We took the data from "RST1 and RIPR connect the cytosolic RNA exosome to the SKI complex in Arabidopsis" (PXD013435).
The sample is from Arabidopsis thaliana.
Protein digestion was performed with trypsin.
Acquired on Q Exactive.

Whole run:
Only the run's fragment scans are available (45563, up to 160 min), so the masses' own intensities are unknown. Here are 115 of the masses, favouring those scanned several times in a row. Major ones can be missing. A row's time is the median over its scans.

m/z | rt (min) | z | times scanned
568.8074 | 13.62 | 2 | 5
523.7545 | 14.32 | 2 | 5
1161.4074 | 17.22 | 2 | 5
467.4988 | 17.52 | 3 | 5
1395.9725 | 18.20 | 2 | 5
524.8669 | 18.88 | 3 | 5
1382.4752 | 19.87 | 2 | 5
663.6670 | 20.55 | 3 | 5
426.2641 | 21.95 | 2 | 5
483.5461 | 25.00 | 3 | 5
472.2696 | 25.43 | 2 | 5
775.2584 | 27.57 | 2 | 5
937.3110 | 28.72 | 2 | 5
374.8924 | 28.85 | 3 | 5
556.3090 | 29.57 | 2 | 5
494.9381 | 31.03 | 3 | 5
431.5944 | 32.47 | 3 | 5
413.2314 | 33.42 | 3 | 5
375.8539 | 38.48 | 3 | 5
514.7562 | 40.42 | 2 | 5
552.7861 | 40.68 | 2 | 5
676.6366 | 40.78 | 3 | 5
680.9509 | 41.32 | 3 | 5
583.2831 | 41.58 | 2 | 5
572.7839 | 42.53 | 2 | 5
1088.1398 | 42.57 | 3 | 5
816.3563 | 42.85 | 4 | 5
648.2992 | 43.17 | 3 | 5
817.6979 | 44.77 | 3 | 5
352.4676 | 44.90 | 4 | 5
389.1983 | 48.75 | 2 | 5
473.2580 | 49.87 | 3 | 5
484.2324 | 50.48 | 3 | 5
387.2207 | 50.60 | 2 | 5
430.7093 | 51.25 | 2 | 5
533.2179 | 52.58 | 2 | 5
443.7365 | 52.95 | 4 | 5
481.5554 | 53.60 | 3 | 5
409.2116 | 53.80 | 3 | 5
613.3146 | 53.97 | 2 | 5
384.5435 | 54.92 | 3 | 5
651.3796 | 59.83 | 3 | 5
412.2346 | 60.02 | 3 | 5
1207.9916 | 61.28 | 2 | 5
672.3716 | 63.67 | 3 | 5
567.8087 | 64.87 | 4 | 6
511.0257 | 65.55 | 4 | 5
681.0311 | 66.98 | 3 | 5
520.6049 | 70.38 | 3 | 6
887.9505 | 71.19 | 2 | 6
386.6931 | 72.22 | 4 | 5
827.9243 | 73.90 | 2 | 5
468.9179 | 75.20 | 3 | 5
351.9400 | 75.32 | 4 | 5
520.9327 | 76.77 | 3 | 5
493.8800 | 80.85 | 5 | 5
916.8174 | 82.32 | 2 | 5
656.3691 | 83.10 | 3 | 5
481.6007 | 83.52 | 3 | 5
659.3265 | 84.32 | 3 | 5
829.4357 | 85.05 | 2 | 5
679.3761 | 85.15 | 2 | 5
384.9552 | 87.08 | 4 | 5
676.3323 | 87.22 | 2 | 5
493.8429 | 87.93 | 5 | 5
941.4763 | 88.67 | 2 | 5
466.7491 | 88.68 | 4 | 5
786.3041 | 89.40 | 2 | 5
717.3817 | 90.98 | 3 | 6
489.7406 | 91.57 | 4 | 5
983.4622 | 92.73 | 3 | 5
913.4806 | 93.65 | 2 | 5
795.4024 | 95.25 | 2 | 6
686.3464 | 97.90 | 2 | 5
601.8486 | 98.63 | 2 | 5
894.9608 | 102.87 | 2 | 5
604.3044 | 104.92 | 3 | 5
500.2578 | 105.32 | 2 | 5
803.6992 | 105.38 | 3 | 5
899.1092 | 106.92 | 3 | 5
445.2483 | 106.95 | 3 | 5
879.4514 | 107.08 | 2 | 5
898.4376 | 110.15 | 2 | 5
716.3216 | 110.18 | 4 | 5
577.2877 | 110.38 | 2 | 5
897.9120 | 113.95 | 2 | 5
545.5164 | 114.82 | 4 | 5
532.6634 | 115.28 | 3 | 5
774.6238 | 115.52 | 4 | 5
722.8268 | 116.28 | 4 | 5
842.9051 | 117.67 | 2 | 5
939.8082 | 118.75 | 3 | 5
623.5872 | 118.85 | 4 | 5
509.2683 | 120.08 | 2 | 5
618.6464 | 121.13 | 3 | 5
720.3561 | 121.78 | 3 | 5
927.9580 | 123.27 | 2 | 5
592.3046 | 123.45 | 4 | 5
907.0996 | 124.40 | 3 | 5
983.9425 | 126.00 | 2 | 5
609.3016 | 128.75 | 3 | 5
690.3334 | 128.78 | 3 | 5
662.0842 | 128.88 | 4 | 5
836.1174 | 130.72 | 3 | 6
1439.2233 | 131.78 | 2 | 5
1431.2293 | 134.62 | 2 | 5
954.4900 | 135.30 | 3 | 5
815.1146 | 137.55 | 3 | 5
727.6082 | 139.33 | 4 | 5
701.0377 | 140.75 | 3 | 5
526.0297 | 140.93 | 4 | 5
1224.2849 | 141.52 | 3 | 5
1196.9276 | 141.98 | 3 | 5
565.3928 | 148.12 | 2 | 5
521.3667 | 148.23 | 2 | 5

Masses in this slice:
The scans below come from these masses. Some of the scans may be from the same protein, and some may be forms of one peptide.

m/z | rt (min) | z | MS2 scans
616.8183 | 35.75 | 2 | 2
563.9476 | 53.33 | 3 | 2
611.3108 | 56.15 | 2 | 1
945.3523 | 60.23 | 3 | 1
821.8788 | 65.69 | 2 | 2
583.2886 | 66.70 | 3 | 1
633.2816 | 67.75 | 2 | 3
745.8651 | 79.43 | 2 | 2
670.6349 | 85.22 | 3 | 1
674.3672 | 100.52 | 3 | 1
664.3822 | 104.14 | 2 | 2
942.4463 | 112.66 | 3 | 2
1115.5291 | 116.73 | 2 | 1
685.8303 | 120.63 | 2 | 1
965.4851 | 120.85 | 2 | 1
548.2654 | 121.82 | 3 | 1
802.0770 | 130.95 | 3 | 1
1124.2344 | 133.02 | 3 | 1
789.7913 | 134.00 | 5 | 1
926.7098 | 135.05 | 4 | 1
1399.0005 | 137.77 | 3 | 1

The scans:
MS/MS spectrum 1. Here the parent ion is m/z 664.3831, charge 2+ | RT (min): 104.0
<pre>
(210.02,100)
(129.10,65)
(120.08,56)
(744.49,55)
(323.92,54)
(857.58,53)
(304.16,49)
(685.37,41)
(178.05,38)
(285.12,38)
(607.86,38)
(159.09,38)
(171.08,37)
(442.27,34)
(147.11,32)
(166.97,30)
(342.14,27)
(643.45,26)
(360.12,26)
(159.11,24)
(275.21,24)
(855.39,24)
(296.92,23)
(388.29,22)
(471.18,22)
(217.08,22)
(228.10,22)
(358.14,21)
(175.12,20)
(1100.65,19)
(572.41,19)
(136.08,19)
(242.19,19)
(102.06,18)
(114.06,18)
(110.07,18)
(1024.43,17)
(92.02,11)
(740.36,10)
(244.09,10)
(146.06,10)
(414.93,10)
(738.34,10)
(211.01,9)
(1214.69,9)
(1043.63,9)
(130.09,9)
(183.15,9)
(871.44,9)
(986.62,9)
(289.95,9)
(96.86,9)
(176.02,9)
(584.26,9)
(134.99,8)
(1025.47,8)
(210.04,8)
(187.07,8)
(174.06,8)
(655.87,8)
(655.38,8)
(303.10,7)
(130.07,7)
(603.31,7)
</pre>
Fragment matches: 147.11 = y1 +K, 275.21 = y2 +K, 388.29 = y3 +L, 572.41 = y5 +AL, 643.45 = y6 +A, 744.49 = y7 +T, 857.58 = y8 +L, 986.62 = y9 +E, 1043.63 = y10 +G, 1100.65 = y11 +G, 1214.69 = y13 +GG, 607.86 = y13^2, 114.06 = b1 +(+42.01)-A, 171.08 = b2 +G, 228.10 = b3 +G, 285.12 = b4 +G, 342.14 = b5 +G, 471.18 = b6 +E, 584.26 = b7 +L, 129.10 = y1-H2O, 130.09 = y1-NH3, 738.34 = b9-H2O, 655.38 = p-H2O^2, 655.87 = p-NH3^2, 244.09 = internal-GGE, 102.06 = immonium E
Candidates:
1) (+42.01)-AGGGGELTAALLKK [99%]
From: Protein DETOXIFICATION 21 (DTX21, Q8W488)

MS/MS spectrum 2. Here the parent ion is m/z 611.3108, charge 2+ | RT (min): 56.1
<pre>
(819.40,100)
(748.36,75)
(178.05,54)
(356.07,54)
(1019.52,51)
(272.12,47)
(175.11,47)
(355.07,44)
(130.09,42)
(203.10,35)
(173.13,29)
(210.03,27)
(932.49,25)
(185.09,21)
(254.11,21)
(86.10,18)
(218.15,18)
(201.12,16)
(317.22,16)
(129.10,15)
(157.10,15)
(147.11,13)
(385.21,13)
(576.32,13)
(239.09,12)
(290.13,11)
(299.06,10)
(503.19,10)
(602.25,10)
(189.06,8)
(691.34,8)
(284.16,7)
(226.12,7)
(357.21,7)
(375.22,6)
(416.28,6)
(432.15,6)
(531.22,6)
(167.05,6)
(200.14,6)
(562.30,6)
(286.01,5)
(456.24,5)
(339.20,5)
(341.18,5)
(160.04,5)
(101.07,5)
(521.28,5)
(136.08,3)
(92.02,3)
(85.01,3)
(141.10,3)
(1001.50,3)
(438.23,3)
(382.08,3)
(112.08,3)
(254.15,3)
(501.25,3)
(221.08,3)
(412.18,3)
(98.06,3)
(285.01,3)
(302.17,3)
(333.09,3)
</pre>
Fragment matches: 147.11 = y1 +K, 218.15 = y2 +A, 317.22 = y3 +V, 416.28 = y4 +V, 576.32 = y5 +C(+57.02), 691.34 = y6 +D, 748.36 = y7 +G, 819.40 = y8 +A, 932.49 = y9 +L, 1019.52 = y10 +S, 203.10 = b2 +TT, 290.13 = b3 +S, 129.10 = y1-H2O, 130.09 = y1-NH3, 200.14 = y2-H2O, 201.12 = y2-NH3, 1001.50 = y10-H2O, 501.25 = y10-H2O^2, 185.09 = b2-H2O, 272.12 = b3-H2O, 385.21 = b4-H2O, 456.24 = b5-H2O, 175.11 = a2, 284.16 = internal-TSL-H2O, 302.17 = internal-TSL, 333.09 = internal-GDC(+57.02), 432.15 = internal-GDC(+57.02)V, 86.10 = immonium L/I
Candidates:
1) TTSLAGDC(+57.02)VVAK [99%]
From: Putative cadmium/zinc-transporting ATPase HMA4 (HMA4, O64474)

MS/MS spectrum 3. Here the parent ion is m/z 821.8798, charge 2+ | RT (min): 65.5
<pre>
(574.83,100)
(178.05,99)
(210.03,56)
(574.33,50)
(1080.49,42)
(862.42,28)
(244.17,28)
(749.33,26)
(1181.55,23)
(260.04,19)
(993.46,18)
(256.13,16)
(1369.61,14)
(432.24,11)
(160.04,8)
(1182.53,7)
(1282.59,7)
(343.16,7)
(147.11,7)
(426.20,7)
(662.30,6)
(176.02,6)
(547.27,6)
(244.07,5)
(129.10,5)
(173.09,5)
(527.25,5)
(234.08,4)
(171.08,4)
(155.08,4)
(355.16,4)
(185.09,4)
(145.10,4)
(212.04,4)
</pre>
Fragment matches: 147.11 = y1 +K, 244.17 = y2 +P, 432.24 = y4 +ST, 547.27 = y5 +D, 662.30 = y6 +D, 749.33 = y7 +S, 862.42 = y8 +L, 993.46 = y9 +M, 1080.49 = y10 +S, 1181.55 = y11 +T, 1282.59 = y12 +T, 1369.61 = y13 +S, 173.09 = b2 +AT, 129.10 = y1-H2O, 155.08 = b2-H2O, 256.13 = b3-H2O, 343.16 = b4-H2O, 145.10 = a2
Candidates:
1) ATTSTTSMLSDDSTPK [99%]
From: Sodium/hydrogen exchanger 2 (NHX2, Q56XP4)

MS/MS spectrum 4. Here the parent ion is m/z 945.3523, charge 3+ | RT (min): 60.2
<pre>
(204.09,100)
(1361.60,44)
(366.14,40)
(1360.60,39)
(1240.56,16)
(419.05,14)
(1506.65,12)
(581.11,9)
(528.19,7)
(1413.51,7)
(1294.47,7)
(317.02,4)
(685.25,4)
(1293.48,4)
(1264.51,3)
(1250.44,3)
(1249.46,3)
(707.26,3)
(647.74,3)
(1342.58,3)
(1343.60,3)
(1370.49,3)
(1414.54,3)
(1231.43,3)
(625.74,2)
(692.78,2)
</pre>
Fragment matches: no ion series assigned
Candidates: not identified

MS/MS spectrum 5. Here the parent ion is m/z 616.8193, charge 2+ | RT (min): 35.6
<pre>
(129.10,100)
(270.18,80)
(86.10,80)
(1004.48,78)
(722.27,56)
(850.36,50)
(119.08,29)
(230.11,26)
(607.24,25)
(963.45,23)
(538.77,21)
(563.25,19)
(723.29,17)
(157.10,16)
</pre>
Fragment matches: 607.24 = y5, 722.27 = y6 +D, 850.36 = y7 +K, 963.45 = y8 +I, 538.77 = y9^2 +L, 157.10 = b2 +GV, 270.18 = b3 +L, 129.10 = a2, 86.10 = immonium L/I
Candidates:
1) GVLIKDEGNC(+57.02)K [99%]
From: Putative cadmium/zinc-transporting ATPase HMA4 (HMA4, O64474)

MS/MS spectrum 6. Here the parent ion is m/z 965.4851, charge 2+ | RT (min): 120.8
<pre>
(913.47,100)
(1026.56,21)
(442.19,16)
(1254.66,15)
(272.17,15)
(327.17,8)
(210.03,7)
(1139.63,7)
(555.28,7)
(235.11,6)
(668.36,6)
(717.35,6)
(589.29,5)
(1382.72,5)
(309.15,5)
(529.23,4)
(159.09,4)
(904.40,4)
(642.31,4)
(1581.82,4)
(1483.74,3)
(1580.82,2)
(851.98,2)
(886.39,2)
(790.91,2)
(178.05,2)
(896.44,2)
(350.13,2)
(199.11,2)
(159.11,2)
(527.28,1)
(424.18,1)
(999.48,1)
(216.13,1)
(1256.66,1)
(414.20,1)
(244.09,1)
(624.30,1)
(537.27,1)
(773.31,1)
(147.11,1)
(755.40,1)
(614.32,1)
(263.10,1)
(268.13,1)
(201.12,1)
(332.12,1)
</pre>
Fragment matches: 272.17 = y2 +PR, 589.29 = y5 +STE, 717.35 = y6 +Q, 913.47 = y8 +PV, 1026.56 = y9 +L, 1254.66 = y11 +DL, 1382.72 = y12 +Q, 1580.82 = y14 +PT, 790.91 = y14^2, 263.10 = b2 +DF, 350.13 = b3 +S, 904.40 = b8, 896.44 = y8-NH3, 332.12 = b3-H2O, 773.31 = b7-H2O, 886.39 = b8-H2O, 999.48 = b9-H2O, 235.11 = a2, 199.11 = internal-PT, 244.09 = internal-QD, 309.15 = internal-PTQ-H2O, 327.17 = internal-PTQ, 414.20 = internal-SPTQ, 442.19 = internal-PTQD, 555.28 = internal-PTQDL, 642.31 = internal-PVQSTE, 668.36 = internal-PTQDLL, 1581.82 = y14 13C
Candidates:
1) DFSPTQDLLPVQSTEPR [99%]
From: Protein PIN-LIKES 6 (PILS6, Q9LZN2)

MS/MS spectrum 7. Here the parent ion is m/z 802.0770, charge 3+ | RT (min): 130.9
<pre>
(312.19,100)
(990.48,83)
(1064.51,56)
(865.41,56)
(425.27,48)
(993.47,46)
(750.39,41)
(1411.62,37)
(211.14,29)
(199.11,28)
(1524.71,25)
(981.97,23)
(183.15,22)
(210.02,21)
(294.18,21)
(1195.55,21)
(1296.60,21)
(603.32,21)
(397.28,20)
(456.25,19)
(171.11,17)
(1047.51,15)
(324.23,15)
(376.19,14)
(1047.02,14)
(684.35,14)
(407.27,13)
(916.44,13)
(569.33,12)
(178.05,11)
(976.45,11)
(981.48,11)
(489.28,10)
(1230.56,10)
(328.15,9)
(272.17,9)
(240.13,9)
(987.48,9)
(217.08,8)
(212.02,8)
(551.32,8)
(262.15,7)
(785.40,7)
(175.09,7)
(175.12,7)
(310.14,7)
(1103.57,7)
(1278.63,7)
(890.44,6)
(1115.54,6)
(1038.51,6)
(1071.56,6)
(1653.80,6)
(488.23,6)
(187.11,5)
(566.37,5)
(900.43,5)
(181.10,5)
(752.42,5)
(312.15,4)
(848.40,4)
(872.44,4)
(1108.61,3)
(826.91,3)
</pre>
Fragment matches: 175.12 = y1 +R, 262.15 = y2 +S, 376.19 = y3 +N, 489.28 = y4 +L, 603.32 = y5 +N, 750.39 = y6 +F, 865.41 = y7 +D, 993.47 = y8 +Q, 1064.51 = y9 +A, 1195.55 = y10 +M, 1296.60 = y11 +T, 1411.62 = y12 +D, 1524.71 = y13 +I, 826.91 = y14^2 +K, 990.48 = y17^2 +PTE, 1047.02 = y18^2 +L, 1103.57 = y19^2 +L, 199.11 = b2 +TP, 312.19 = b3 +L, 425.27 = b4 +L, 752.42 = b7 +PTE, 1108.61 = b10 +KID, 1115.54 = b20^2, 848.40 = y7-NH3, 976.45 = y8-NH3, 488.23 = y8-H2O^2, 981.48 = y17-H2O^2, 981.97 = y17-NH3^2, 1038.51 = y18-NH3^2, 181.10 = b2-H2O, 294.18 = b3-H2O, 407.27 = b4-H2O, 171.11 = a2, 397.28 = a4, 183.15 = internal-PL-CO, 211.14 = internal-PL, 217.08 = internal-DT, 310.14 = internal-PTE-H2O, 324.23 = internal-PLL, 328.15 = internal-PTE, 456.25 = internal-PTEK, 684.35 = internal-PTEKID
Candidates:
1) TPLLPTEKIDTMAQDFNLNSR [99%]
From: Two-pore potassium channel 1 (TPK1, Q8LBL1)

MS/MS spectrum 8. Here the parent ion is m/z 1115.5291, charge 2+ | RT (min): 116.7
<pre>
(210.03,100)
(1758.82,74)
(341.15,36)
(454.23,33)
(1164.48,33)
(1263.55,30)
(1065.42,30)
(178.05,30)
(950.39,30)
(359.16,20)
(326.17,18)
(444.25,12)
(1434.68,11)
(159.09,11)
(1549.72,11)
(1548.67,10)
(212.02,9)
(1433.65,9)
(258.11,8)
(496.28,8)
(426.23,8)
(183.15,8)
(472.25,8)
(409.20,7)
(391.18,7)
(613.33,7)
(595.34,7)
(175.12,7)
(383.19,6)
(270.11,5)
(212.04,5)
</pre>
Fragment matches: 391.18 = y3 +DEK, 950.39 = y8, 1065.42 = y9 +D, 1164.48 = y10 +V, 1263.55 = y11 +V, 1433.65 = y13 +GI, 1548.67 = y14 +D, 1758.82 = y16 +PI, 258.11 = b3 +AGE, 359.16 = b4 +T, 341.15 = b4-H2O, 454.23 = b5-H2O, 326.17 = internal-PID, 383.19 = internal-PIDG, 595.34 = internal-PIDGIV
Candidates:
1) AGETIPIDGIVVDGNC(+57.02)EVDEK [99%]
From: Putative cadmium/zinc-transporting ATPase HMA4 (HMA4, O64474)

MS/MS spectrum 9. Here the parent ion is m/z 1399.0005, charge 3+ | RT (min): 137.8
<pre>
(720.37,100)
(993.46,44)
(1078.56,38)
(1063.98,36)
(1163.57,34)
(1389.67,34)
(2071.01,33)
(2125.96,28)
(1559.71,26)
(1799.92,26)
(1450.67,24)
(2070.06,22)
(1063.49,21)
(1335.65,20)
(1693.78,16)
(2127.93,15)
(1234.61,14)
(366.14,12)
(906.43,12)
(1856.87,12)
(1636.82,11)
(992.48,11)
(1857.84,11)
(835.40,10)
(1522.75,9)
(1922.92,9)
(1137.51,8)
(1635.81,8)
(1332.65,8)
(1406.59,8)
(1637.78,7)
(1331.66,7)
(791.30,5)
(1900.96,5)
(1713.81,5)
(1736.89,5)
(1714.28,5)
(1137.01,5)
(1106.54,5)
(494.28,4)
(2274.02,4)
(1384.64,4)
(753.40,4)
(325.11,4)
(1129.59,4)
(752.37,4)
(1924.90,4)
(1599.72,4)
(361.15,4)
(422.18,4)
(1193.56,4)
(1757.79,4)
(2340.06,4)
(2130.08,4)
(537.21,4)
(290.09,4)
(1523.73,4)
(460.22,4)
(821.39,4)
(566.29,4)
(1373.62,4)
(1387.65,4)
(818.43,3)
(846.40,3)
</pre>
Fragment matches: 494.28 = y4, 720.37 = y6 +PE, 835.40 = y7 +D, 906.43 = y8 +A, 993.46 = y9 +S, 1106.54 = y10 +L, 1163.57 = y11 +G, 1234.61 = y12 +A, 1335.65 = y13 +T, 1450.67 = y14 +D, 1693.78 = y16 +GW, 1856.87 = y17 +Y, 2125.96 = y20 +PGD, 1063.49 = y20^2, 1137.01 = y21^2 +F, 1078.56 = b10, 1522.75 = b14, 1635.81 = b15 +L, 818.43 = b15^2, 1736.89 = b16 +T, 1922.92 = b18 +GE, 2070.06 = b19 +F, 1137.51 = y21^2 13C, 1636.82 = b15 13C
Candidates:
1) VKYLGPFSGEPPSYLTGEFPGDYGWDTAGLSADPETFAR [90%]
From: a variant or close relative of Chlorophyll a-b binding protein 2, chloroplastic (LHCB1.1, P0CJ48)

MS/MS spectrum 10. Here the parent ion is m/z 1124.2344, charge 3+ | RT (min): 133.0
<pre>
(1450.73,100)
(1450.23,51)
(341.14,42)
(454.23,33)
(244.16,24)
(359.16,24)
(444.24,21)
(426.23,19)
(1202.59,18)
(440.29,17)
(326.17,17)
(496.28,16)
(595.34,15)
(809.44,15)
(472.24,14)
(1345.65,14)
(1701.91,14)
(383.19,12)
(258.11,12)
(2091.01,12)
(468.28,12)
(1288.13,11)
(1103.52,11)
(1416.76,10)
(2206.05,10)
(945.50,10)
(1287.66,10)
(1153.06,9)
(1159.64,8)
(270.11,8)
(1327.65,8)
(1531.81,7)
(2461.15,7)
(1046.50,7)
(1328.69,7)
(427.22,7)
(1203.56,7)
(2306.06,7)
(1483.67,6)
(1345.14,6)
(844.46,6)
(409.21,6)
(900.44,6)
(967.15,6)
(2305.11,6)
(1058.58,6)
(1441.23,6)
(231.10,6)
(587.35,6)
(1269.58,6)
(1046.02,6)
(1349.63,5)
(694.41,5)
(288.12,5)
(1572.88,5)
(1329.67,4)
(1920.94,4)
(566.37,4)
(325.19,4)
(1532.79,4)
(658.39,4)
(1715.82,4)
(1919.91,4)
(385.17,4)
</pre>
Relative to scan 8, this peptide measures about 1140.64 Da heavier. Shared peaks include scan 8's b3 and b4. Shifted by that mass: scan 8's y3 to 1531.81 (y14 here), y8 to 2091.01 (y19 here), y9 to 2206.05 (y20 here), y10 to 2305.11 (y21 here).
Fragment matches: 244.16 = y2 +PK, 440.29 = y4 +PV, 587.35 = y5 +F, 658.39 = y6 +A, 844.46 = y8 +GE, 945.50 = y9 +T, 1058.58 = y10 +L, 1159.64 = y11 +T, 1416.76 = y13 +EK, 1531.81 = y14 +D, 1919.91 = y17 +C(+57.02)EV, 2091.01 = y19 +GN, 1046.02 = y19^2, 2206.05 = y20 +D, 1103.52 = y20^2, 2305.11 = y21 +V, 1153.06 = y21^2, 1202.59 = y22^2 +V, 1287.66 = y24^2 +GI, 1345.14 = y25^2 +D, 1450.23 = y27^2 +PI, 258.11 = b3 +AGE, 359.16 = b4 +T, 472.24 = b5 +I, 1441.23 = y27-H2O^2, 341.14 = b4-H2O, 454.23 = b5-H2O, 444.24 = a5, 231.10 = internal-ET, 270.11 = internal-GET-H2O, 288.12 = internal-GET, 326.17 = internal-PID, 383.19 = internal-PIDG, 496.28 = internal-PIDGI, 595.34 = internal-PIDGIV, 1345.65 = y25^2 13C, 1450.73 = y27^2 13C
Candidates:
1) AGETIPIDGIVVDGNC(+57.02)EVDEKTLTGEAFPVPK [99%]
From: Putative cadmium/zinc-transporting ATPase HMA4 (HMA4, O64474)

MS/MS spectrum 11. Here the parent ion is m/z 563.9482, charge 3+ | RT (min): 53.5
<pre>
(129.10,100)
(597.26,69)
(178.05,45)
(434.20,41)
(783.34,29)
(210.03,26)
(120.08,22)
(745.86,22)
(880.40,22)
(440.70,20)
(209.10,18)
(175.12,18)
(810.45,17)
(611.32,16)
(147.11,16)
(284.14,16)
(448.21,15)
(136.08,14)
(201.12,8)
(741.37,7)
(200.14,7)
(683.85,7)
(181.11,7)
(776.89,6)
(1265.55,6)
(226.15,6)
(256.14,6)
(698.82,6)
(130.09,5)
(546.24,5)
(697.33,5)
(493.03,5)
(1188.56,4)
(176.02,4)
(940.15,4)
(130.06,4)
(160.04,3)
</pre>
Fragment matches: 175.12 = y1 +R, 434.20 = y4 +GSD, 597.26 = y5 +Y, 783.34 = y6 +W, 880.40 = y7 +P, 440.70 = y7^2, 1265.55 = y12, 697.33 = y13^2 +K, 745.86 = y14^2 +P, 200.14 = b2 +AK, 810.45 = b9, 226.15 = internal-KP, 256.14 = internal-PW-CO, 284.14 = internal-PW, 136.08 = immonium Y
Candidates:
1) AKPKGPSGSPWYGSDR [99%]
From: Chlorophyll a-b binding protein 2, chloroplastic (LHCB1.1, P0CJ48) (or a close relative)

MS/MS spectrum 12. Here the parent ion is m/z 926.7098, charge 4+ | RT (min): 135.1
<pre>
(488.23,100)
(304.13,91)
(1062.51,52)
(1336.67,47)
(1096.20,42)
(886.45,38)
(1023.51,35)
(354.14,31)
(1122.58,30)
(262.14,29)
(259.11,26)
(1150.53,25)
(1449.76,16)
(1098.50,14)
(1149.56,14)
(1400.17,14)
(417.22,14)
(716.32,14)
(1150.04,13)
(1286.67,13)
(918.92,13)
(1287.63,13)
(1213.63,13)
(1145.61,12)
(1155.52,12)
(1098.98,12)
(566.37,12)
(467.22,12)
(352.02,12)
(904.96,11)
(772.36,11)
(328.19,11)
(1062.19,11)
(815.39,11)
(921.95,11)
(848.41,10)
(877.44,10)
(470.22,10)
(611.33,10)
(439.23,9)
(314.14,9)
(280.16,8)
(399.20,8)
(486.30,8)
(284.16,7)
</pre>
Fragment matches: 262.14 = y2 +DK, 488.23 = y4 +PE, 886.45 = y8, 1023.51 = y9 +H, 1122.58 = y10 +V, 611.33 = y11^2 +V, 1336.67 = y12 +D, 1449.76 = y13 +L, 1213.63 = y22^2, 1062.19 = y30^3, 304.13 = b3 +TAM, 417.22 = b4 +L, 470.22 = y4-H2O, 399.20 = b4-H2O, 1400.17 = b27-NH3^2, 921.95 = p-NH3^4, 328.19 = internal-VLD
Candidates:
1) TAMLTGDNQAAAMHAQEQLGNVLDVVHGDLLPEDK with an M+2 precursor [80%]
From: Putative cadmium/zinc-transporting ATPase HMA4 (HMA4, O64474), if the peptide is right

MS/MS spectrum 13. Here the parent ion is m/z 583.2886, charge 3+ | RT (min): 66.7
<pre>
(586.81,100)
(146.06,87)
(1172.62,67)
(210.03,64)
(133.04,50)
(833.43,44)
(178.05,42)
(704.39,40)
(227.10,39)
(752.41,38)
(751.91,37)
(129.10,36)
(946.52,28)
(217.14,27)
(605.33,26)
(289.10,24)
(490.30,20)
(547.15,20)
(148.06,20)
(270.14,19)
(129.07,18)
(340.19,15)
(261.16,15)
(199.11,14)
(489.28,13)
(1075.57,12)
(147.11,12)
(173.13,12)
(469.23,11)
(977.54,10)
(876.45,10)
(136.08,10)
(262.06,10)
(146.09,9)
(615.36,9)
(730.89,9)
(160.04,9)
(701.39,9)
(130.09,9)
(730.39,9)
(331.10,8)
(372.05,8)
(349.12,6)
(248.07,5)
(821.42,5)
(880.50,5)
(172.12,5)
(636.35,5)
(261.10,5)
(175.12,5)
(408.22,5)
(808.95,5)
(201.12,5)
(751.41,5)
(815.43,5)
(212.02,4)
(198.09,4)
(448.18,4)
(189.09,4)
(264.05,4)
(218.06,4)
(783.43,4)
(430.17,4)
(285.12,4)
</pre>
Fragment matches: 147.11 = y1 +K, 261.16 = y3 +GG, 490.30 = y5 +TK, 605.33 = y6 +D, 704.39 = y7 +V, 833.43 = y8 +E, 946.52 = y9 +I, 1075.57 = y10 +E, 1172.62 = y11 +P, 586.81 = y11^2, 636.35 = y12^2 +V, 730.39 = y14^2 +ST, 129.07 = b2 +AG, 289.10 = b3 +C(+57.02), 129.10 = y1-H2O, 130.09 = y1-NH3, 815.43 = y8-H2O, 408.22 = y8-H2O^2, 261.10 = a3, 331.10 = internal-C(+57.02)ST-H2O, 340.19 = internal-PEI, 349.12 = internal-C(+57.02)ST, 469.23 = internal-PEIE, 133.04 = immonium C(cam), 730.89 = y14^2 13C
Candidates:
1) AGC(+57.02)STVPEIEVDTKGGK [99%]
From: Putative cadmium/zinc-transporting ATPase HMA4 (HMA4, O64474)

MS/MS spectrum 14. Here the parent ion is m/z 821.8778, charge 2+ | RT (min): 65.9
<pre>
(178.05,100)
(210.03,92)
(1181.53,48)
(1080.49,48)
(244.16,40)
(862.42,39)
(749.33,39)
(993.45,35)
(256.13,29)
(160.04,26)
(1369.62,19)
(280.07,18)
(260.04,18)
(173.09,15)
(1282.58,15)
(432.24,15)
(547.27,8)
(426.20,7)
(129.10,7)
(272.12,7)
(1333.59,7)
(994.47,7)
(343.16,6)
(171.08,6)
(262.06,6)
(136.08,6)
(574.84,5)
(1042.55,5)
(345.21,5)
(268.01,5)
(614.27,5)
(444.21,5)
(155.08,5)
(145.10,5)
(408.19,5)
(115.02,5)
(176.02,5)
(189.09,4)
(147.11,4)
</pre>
The same precursor as scan 3 and at about the same time. Shared peaks include scan 3's y5, y7, y8, y9, y10, y11, y12 and y13.
Fragment matches: 147.11 = y1 +K, 244.16 = y2 +P, 345.21 = y3 +T, 432.24 = y4 +S, 547.27 = y5 +D, 749.33 = y7 +SD, 862.42 = y8 +L, 993.45 = y9 +M, 1080.49 = y10 +S, 1181.53 = y11 +T, 1282.58 = y12 +T, 1369.62 = y13 +S, 173.09 = b2 +AT, 129.10 = y1-H2O, 155.08 = b2-H2O, 256.13 = b3-H2O, 343.16 = b4-H2O, 444.21 = b5-H2O, 145.10 = a2, 171.08 = internal-TS-H2O, 189.09 = internal-TS
Candidates:
1) ATTSTTSMLSDDSTPK [99%]
From: Sodium/hydrogen exchanger 2 (NHX2, Q56XP4)

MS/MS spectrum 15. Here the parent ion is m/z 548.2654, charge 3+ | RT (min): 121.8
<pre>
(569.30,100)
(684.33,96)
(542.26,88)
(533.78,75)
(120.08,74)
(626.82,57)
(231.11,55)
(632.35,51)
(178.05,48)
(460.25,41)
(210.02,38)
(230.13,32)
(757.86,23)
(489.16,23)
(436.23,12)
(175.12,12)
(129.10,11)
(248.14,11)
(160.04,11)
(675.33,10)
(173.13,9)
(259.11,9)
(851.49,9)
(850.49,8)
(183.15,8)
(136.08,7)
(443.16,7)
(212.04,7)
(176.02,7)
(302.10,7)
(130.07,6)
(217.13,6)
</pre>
Fragment matches: 175.12 = y1 +R, 436.23 = y4 +FGG, 632.35 = y6 +PV, 460.25 = y8^2 +MR, 533.78 = y9^2 +F, 569.30 = y10^2 +A, 626.82 = y11^2 +D, 684.33 = y12^2 +D, 757.86 = y13^2 +F, 675.33 = y12-H2O^2, 259.11 = b2-NH3, 489.16 = b4-NH3, 248.14 = a2, 542.26 = p-H2O^3, 302.10 = internal-DDA, 120.08 = immonium F
Candidates:
1) QFDDAFMRPVFGGR [99%]
From: Sodium/hydrogen exchanger 2 (NHX2, Q56XP4)

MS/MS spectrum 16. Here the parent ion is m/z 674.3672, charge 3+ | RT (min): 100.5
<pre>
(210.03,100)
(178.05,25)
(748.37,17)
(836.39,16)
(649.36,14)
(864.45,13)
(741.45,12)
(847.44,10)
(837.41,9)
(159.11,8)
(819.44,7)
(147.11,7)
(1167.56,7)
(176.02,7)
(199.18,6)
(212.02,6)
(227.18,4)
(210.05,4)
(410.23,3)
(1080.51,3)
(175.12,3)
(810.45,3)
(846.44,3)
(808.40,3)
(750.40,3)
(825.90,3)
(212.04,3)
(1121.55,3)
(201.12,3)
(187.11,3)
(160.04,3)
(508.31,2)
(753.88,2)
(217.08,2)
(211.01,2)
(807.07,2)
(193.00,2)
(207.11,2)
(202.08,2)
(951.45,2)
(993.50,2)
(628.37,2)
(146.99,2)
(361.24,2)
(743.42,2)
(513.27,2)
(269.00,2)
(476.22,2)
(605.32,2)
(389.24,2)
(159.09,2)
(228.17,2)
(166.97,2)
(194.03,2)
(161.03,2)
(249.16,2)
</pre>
Fragment matches: 147.11 = y1 +K, 389.24 = y3 +LE, 649.36 = y5 +PY, 750.40 = y6 +T, 864.45 = y7 +N, 993.50 = y8 +E, 1080.51 = y9 +S, 1167.56 = y10 +S, 228.17 = b2 +VK, 628.37 = b6, 741.45 = b7 +L, 846.44 = y7-H2O, 808.40 = b15-NH3^2
Candidates:
1) VKETGLLLSSENTPYLEK [99%]
From: Putative cadmium/zinc-transporting ATPase HMA4 (HMA4, O64474)

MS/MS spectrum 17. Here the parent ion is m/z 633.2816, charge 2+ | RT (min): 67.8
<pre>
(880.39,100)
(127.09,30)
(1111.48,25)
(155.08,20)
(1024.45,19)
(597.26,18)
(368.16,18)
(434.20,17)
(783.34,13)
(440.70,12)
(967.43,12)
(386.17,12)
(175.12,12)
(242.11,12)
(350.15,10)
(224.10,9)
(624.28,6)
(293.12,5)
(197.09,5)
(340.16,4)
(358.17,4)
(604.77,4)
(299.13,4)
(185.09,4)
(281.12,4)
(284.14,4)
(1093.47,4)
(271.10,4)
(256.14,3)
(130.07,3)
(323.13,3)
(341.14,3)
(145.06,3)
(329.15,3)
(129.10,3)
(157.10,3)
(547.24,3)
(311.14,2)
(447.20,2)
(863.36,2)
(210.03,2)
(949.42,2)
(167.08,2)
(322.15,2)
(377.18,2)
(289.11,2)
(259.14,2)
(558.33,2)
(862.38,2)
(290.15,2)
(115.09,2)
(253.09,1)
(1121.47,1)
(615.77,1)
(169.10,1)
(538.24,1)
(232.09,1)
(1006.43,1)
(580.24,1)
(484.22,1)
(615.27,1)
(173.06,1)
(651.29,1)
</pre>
Compared with scan 11, the neutral mass is about 424.27 Da lighter. Recurring here: that scan's y1, y4, y5, y6, y7 and y7^2. Moved by the same mass: scan 11's b9 to 386.17 (b5 here).
Fragment matches: 175.12 = y1 +R, 290.15 = y2 +D, 377.18 = y3 +S, 434.20 = y4 +G, 597.26 = y5 +Y, 783.34 = y6 +W, 880.39 = y7 +P, 440.70 = y7^2, 967.43 = y8 +S, 484.22 = y8^2, 1024.45 = y9 +G, 1111.48 = y10 +S, 604.77 = y11^2 +P, 155.08 = b2 +GP, 242.11 = b3 +S, 299.13 = b4 +G, 386.17 = b5 +S, 580.24 = y5-NH3, 862.38 = y7-H2O, 863.36 = y7-NH3, 949.42 = y8-H2O, 1006.43 = y9-H2O, 1093.47 = y10-H2O, 547.24 = y10-H2O^2, 224.10 = b3-H2O, 281.12 = b4-H2O, 368.16 = b5-H2O, 651.29 = b7-H2O, 127.09 = a2, 358.17 = a5, 624.28 = p-H2O^2, 145.06 = internal-SG, 157.10 = internal-PS-CO, 167.08 = internal-PS-H2O, 185.09 = internal-PS, 232.09 = internal-SGS, 329.15 = internal-PSGS, 447.20 = internal-PWY
Candidates:
1) GPSGSPWYGSDR [99%]
From: Chlorophyll a-b binding protein 2, chloroplastic (LHCB1.1, P0CJ48) (or a close relative)

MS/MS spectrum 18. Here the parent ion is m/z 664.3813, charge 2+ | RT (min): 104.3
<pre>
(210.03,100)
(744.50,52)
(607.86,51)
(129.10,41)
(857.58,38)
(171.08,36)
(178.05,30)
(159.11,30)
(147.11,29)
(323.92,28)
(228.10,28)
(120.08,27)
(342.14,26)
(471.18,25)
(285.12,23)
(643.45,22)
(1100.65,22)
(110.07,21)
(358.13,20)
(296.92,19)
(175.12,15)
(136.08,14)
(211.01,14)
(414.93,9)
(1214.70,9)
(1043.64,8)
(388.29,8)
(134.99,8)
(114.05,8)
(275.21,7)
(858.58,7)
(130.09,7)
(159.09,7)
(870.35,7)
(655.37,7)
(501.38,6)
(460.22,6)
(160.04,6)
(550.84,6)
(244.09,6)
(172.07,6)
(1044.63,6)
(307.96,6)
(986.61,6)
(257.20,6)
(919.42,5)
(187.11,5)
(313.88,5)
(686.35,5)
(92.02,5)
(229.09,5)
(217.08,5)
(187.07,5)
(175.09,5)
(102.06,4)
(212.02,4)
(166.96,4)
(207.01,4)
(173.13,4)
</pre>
Same precursor as scan 1 and at about the same time. Shared peaks include that scan's y6, y7, y8, y9, y10, y11, y13 and y13^2.
Fragment matches: 147.11 = y1 +K, 275.21 = y2 +K, 388.29 = y3 +L, 501.38 = y4 +L, 643.45 = y6 +AA, 744.50 = y7 +T, 857.58 = y8 +L, 986.61 = y9 +E, 1043.64 = y10 +G, 1100.65 = y11 +G, 550.84 = y11^2, 1214.70 = y13 +GG, 607.86 = y13^2, 114.05 = b1 +(+42.01)-A, 171.08 = b2 +G, 228.10 = b3 +G, 285.12 = b4 +G, 342.14 = b5 +G, 471.18 = b6 +E, 129.10 = y1-H2O, 130.09 = y1-NH3, 257.20 = y2-H2O, 655.37 = p-H2O^2, 172.07 = internal-GGG, 187.07 = internal-GE, 229.09 = internal-GGGG, 244.09 = internal-GGE, 102.06 = immonium E
Candidates:
1) (+42.01)-AGGGGELTAALLKK [99%]
From: Protein DETOXIFICATION 21 (DTX21, Q8W488)

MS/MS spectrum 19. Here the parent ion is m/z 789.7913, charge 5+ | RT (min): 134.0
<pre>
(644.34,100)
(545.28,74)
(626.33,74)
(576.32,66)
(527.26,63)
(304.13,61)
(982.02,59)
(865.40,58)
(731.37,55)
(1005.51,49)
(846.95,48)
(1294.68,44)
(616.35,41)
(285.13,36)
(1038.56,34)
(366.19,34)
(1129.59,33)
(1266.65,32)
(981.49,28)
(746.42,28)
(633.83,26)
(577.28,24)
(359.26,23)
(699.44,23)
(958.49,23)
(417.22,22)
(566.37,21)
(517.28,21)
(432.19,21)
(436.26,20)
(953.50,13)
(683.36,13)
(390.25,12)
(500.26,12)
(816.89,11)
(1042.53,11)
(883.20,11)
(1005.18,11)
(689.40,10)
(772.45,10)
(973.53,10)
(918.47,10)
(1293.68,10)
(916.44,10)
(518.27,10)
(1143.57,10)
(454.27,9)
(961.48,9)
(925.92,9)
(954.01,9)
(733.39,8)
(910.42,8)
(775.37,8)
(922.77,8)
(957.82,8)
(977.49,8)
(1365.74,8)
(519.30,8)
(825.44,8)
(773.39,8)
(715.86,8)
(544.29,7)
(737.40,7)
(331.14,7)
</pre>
Fragment matches: 390.25 = y3 +KSR, 731.37 = y6 +PED, 366.19 = y6^2, 1129.59 = y10, 1266.65 = y11 +H, 633.83 = y11^2, 683.36 = y12^2 +V, 846.95 = y15^2 +LDV, 953.50 = y17^2 +NV, 982.02 = y18^2 +G, 1038.56 = y19^2 +L, 957.82 = y26^3, 981.49 = y27^3 +A, 1005.18 = y28^3 +A, 304.13 = b3 +TAM, 417.22 = b4 +L, 518.27 = b5 +T, 500.26 = b5-H2O
Candidates:
1) TAMLTGDNQAAAMHAQEQLGNVLDVVHGDLLPEDKSR [90%]
From: Putative cadmium/zinc-transporting ATPase HMA4 (HMA4, O64474)

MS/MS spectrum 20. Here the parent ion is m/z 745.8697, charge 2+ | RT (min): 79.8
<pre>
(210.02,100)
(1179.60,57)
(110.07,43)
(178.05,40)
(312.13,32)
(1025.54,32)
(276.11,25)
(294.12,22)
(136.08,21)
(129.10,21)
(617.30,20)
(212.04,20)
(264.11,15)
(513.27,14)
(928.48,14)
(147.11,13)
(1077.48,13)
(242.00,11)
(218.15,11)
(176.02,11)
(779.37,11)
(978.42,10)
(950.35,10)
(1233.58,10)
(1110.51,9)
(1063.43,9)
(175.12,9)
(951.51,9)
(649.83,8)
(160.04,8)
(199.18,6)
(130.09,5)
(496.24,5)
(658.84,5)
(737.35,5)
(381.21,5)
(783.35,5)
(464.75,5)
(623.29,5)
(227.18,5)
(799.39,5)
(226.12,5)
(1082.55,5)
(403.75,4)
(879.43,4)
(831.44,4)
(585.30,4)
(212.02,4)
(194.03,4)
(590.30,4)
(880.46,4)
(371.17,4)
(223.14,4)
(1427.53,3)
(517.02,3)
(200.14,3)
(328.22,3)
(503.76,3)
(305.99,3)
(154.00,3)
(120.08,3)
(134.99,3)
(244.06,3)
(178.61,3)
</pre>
Fragment matches: 147.11 = y1 +K, 218.15 = y2 +A, 381.21 = y3 +Y, 496.24 = y4 +D, 880.46 = y8, 951.51 = y9 +A, 1082.55 = y10 +M, 1179.60 = y11 +P, 590.30 = y11^2, 658.84 = y12^2 +H, 312.13 = b3 +SSH, 783.35 = b8, 1110.51 = b11 +IVD, 129.10 = y1-H2O, 130.09 = y1-NH3, 200.14 = y2-H2O, 649.83 = y12-H2O^2, 294.12 = b3-H2O, 737.35 = p-NH3^2, 371.17 = internal-PMAA, 110.07 = immonium H, 136.08 = immonium Y
Candidates:
1) SSHPMAATIVDYAK [99%]
From: Putative cadmium/zinc-transporting ATPase HMA4 (HMA4, O64474)

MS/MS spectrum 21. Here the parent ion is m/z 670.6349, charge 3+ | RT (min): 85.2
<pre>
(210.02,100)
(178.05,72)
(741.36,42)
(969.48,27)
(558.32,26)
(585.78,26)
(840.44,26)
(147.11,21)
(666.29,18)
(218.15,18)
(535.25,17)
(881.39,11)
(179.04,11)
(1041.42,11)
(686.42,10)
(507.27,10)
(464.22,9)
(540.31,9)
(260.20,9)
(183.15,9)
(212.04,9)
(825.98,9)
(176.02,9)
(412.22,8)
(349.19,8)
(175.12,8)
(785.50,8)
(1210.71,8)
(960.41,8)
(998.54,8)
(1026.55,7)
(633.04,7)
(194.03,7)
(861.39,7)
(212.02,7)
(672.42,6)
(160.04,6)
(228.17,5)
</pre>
Fragment matches: 147.11 = y1 +K, 218.15 = y2 +A, 349.19 = y3 +M, 464.22 = y4 +D, 535.25 = y5 +A, 666.29 = y6 +M, 881.39 = y8 +SQ, 1041.42 = y9 +C(+57.02), 507.27 = b6, 741.36 = b8 +YA, 840.44 = b9 +V, 969.48 = b10 +E
Candidates:
1) AGAAHVYAVEC(+57.02)SQMADMAK [99%]
From: Protein arginine N-methyltransferase 1.1 (PRMT11, Q9SU94)

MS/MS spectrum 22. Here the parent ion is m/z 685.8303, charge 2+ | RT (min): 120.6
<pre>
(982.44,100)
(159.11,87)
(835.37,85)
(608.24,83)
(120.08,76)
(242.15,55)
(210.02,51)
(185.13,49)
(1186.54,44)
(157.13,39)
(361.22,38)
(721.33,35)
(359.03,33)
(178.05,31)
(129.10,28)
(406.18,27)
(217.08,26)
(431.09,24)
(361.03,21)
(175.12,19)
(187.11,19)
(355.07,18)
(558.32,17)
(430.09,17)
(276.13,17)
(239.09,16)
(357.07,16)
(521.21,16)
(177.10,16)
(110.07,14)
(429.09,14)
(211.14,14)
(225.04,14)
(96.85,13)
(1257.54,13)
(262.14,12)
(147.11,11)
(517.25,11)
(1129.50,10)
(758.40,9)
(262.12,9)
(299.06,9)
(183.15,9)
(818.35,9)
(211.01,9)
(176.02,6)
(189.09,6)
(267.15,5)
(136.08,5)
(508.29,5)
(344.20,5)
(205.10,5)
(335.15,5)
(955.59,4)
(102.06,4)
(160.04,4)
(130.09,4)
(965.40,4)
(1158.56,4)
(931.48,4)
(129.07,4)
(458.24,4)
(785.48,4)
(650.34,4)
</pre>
Fragment matches: 175.12 = y1 +R, 335.15 = y2 +C(+57.02), 406.18 = y3 +A, 521.21 = y4 +D, 608.24 = y5 +S, 721.33 = y6 +L, 835.37 = y7 +N, 982.44 = y8 +F, 1129.50 = y9 +F, 1186.54 = y10 +G, 1257.54 = y11 +A, 185.13 = b2 +LA, 242.15 = b3 +G, 818.35 = y7-NH3, 965.40 = y8-NH3, 157.13 = a2, 129.07 = internal-AG, 177.10 = internal-GF-CO, 205.10 = internal-GF, 262.12 = internal-FN, 276.13 = internal-AGF, 120.08 = immonium F
Candidates:
1) LAGFFNLSDAC(+57.02)R [99%]
From: Putative cadmium/zinc-transporting ATPase HMA4 (HMA4, O64474)

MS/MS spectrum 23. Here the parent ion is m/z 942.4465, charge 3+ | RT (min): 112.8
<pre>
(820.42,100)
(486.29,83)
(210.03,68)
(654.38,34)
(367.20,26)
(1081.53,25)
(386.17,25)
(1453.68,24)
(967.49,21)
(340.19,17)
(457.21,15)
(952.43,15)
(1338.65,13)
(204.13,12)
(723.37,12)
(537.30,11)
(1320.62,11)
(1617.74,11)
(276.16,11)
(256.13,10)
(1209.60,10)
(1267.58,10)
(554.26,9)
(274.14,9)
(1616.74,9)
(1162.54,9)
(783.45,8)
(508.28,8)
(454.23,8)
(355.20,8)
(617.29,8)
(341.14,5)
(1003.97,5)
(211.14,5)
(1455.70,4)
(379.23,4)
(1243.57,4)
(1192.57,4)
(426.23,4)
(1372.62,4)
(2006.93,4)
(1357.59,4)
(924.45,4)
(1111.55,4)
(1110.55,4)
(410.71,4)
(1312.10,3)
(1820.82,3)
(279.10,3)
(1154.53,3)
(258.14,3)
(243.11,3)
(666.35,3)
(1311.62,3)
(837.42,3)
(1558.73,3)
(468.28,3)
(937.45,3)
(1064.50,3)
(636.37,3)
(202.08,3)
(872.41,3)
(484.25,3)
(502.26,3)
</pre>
Fragment matches: 204.13 = y2 +GK, 367.20 = y3 +Y, 537.30 = y5 +GI, 666.35 = y6 +E, 723.37 = y7 +G, 820.42 = y8 +P, 410.71 = y8^2, 967.49 = y9 +F, 484.25 = y9^2, 1081.53 = y10 +N, 1162.54 = y20^2, 274.14 = b3 +SVS, 1110.55 = b10, 1209.60 = b11 +V, 1338.65 = b12 +E, 1453.68 = b13 +D, 1616.74 = b14 +Y, 1064.50 = y10-NH3, 1267.58 = y22-H2O^2, 256.13 = b3-H2O, 355.20 = b4-H2O, 1192.57 = b11-NH3, 243.11 = internal-QN, 279.10 = internal-DY, 341.14 = internal-PGEG, 454.23 = internal-PGEGI, 617.29 = internal-PGEGIY, 1111.55 = b10 13C, 1617.74 = b14 13C
Candidates:
1) SVSVEPRPEEVEDYQNFPGEGIYGK [99%]
From: Putative cadmium/zinc-transporting ATPase HMA4 (HMA4, O64474)

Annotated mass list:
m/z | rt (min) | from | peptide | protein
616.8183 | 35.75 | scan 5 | GVLIKDEGNC(+57.02)K | HMA4
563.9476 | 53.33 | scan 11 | AKPKGPSGSPWYGSDR | LHCB1.1 (or a close relative)
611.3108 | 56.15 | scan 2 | TTSLAGDC(+57.02)VVAK | HMA4
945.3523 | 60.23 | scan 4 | no label | -
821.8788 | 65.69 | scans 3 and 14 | ATTSTTSMLSDDSTPK | NHX2
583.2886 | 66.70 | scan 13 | AGC(+57.02)STVPEIEVDTKGGK | HMA4
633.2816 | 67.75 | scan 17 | GPSGSPWYGSDR | LHCB1.1 (or a close relative)
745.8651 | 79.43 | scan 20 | SSHPMAATIVDYAK | HMA4
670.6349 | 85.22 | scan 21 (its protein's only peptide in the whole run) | AGAAHVYAVEC(+57.02)SQMADMAK | PRMT11 (rests on one peptide)
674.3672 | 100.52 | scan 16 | VKETGLLLSSENTPYLEK | HMA4
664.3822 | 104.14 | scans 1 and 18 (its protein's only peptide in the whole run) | (+42.01)-AGGGGELTAALLKK | DTX21 (rests on one peptide)
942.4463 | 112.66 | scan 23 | SVSVEPRPEEVEDYQNFPGEGIYGK | HMA4
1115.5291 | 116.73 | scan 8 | AGETIPIDGIVVDGNC(+57.02)EVDEK | HMA4
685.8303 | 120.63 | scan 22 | LAGFFNLSDAC(+57.02)R | HMA4
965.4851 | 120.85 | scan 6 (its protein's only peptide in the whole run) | DFSPTQDLLPVQSTEPR | PILS6 (rests on one peptide)
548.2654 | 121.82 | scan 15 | QFDDAFMRPVFGGR | NHX2
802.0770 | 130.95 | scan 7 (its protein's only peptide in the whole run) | TPLLPTEKIDTMAQDFNLNSR | TPK1 (rests on one peptide)
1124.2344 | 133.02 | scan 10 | AGETIPIDGIVVDGNC(+57.02)EVDEKTLTGEAFPVPK | HMA4
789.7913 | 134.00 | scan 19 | TAMLTGDNQAAAMHAQEQLGNVLDVVHGDLLPEDKSR | HMA4
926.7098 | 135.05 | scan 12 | TAMLTGDNQAAAMHAQEQLGNVLDVVHGDLLPEDK with an M+2 precursor (uncertain) | HMA4, if the peptide is right
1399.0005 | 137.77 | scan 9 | VKYLGPFSGEPPSYLTGEFPGDYGWDTAGLSADPETFAR | a variant or close relative of LHCB1.1

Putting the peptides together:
- Scans 2, 5, 8, 10, 13, 16, 19, 20, 22 and 23: 10 peptides of Putative cadmium/zinc-transporting ATPase HMA4 (HMA4, O64474). These scans cover residues 230-261, 282-293, 439-477, 494-510, 521-532, 549-585 and 914-942 of its 1172 residues. Scan 12 may belong here too.
- Scans 3, 14 and 15: 2 peptides of Sodium/hydrogen exchanger 2 (NHX2, Q56XP4). These scans cover residues 450-465 and 512-525 of its 546 residues.
- Scans 9, 11 and 17: 3 peptides of Chlorophyll a-b binding protein 2, chloroplastic (LHCB1.1, P0CJ48) or of its close relatives.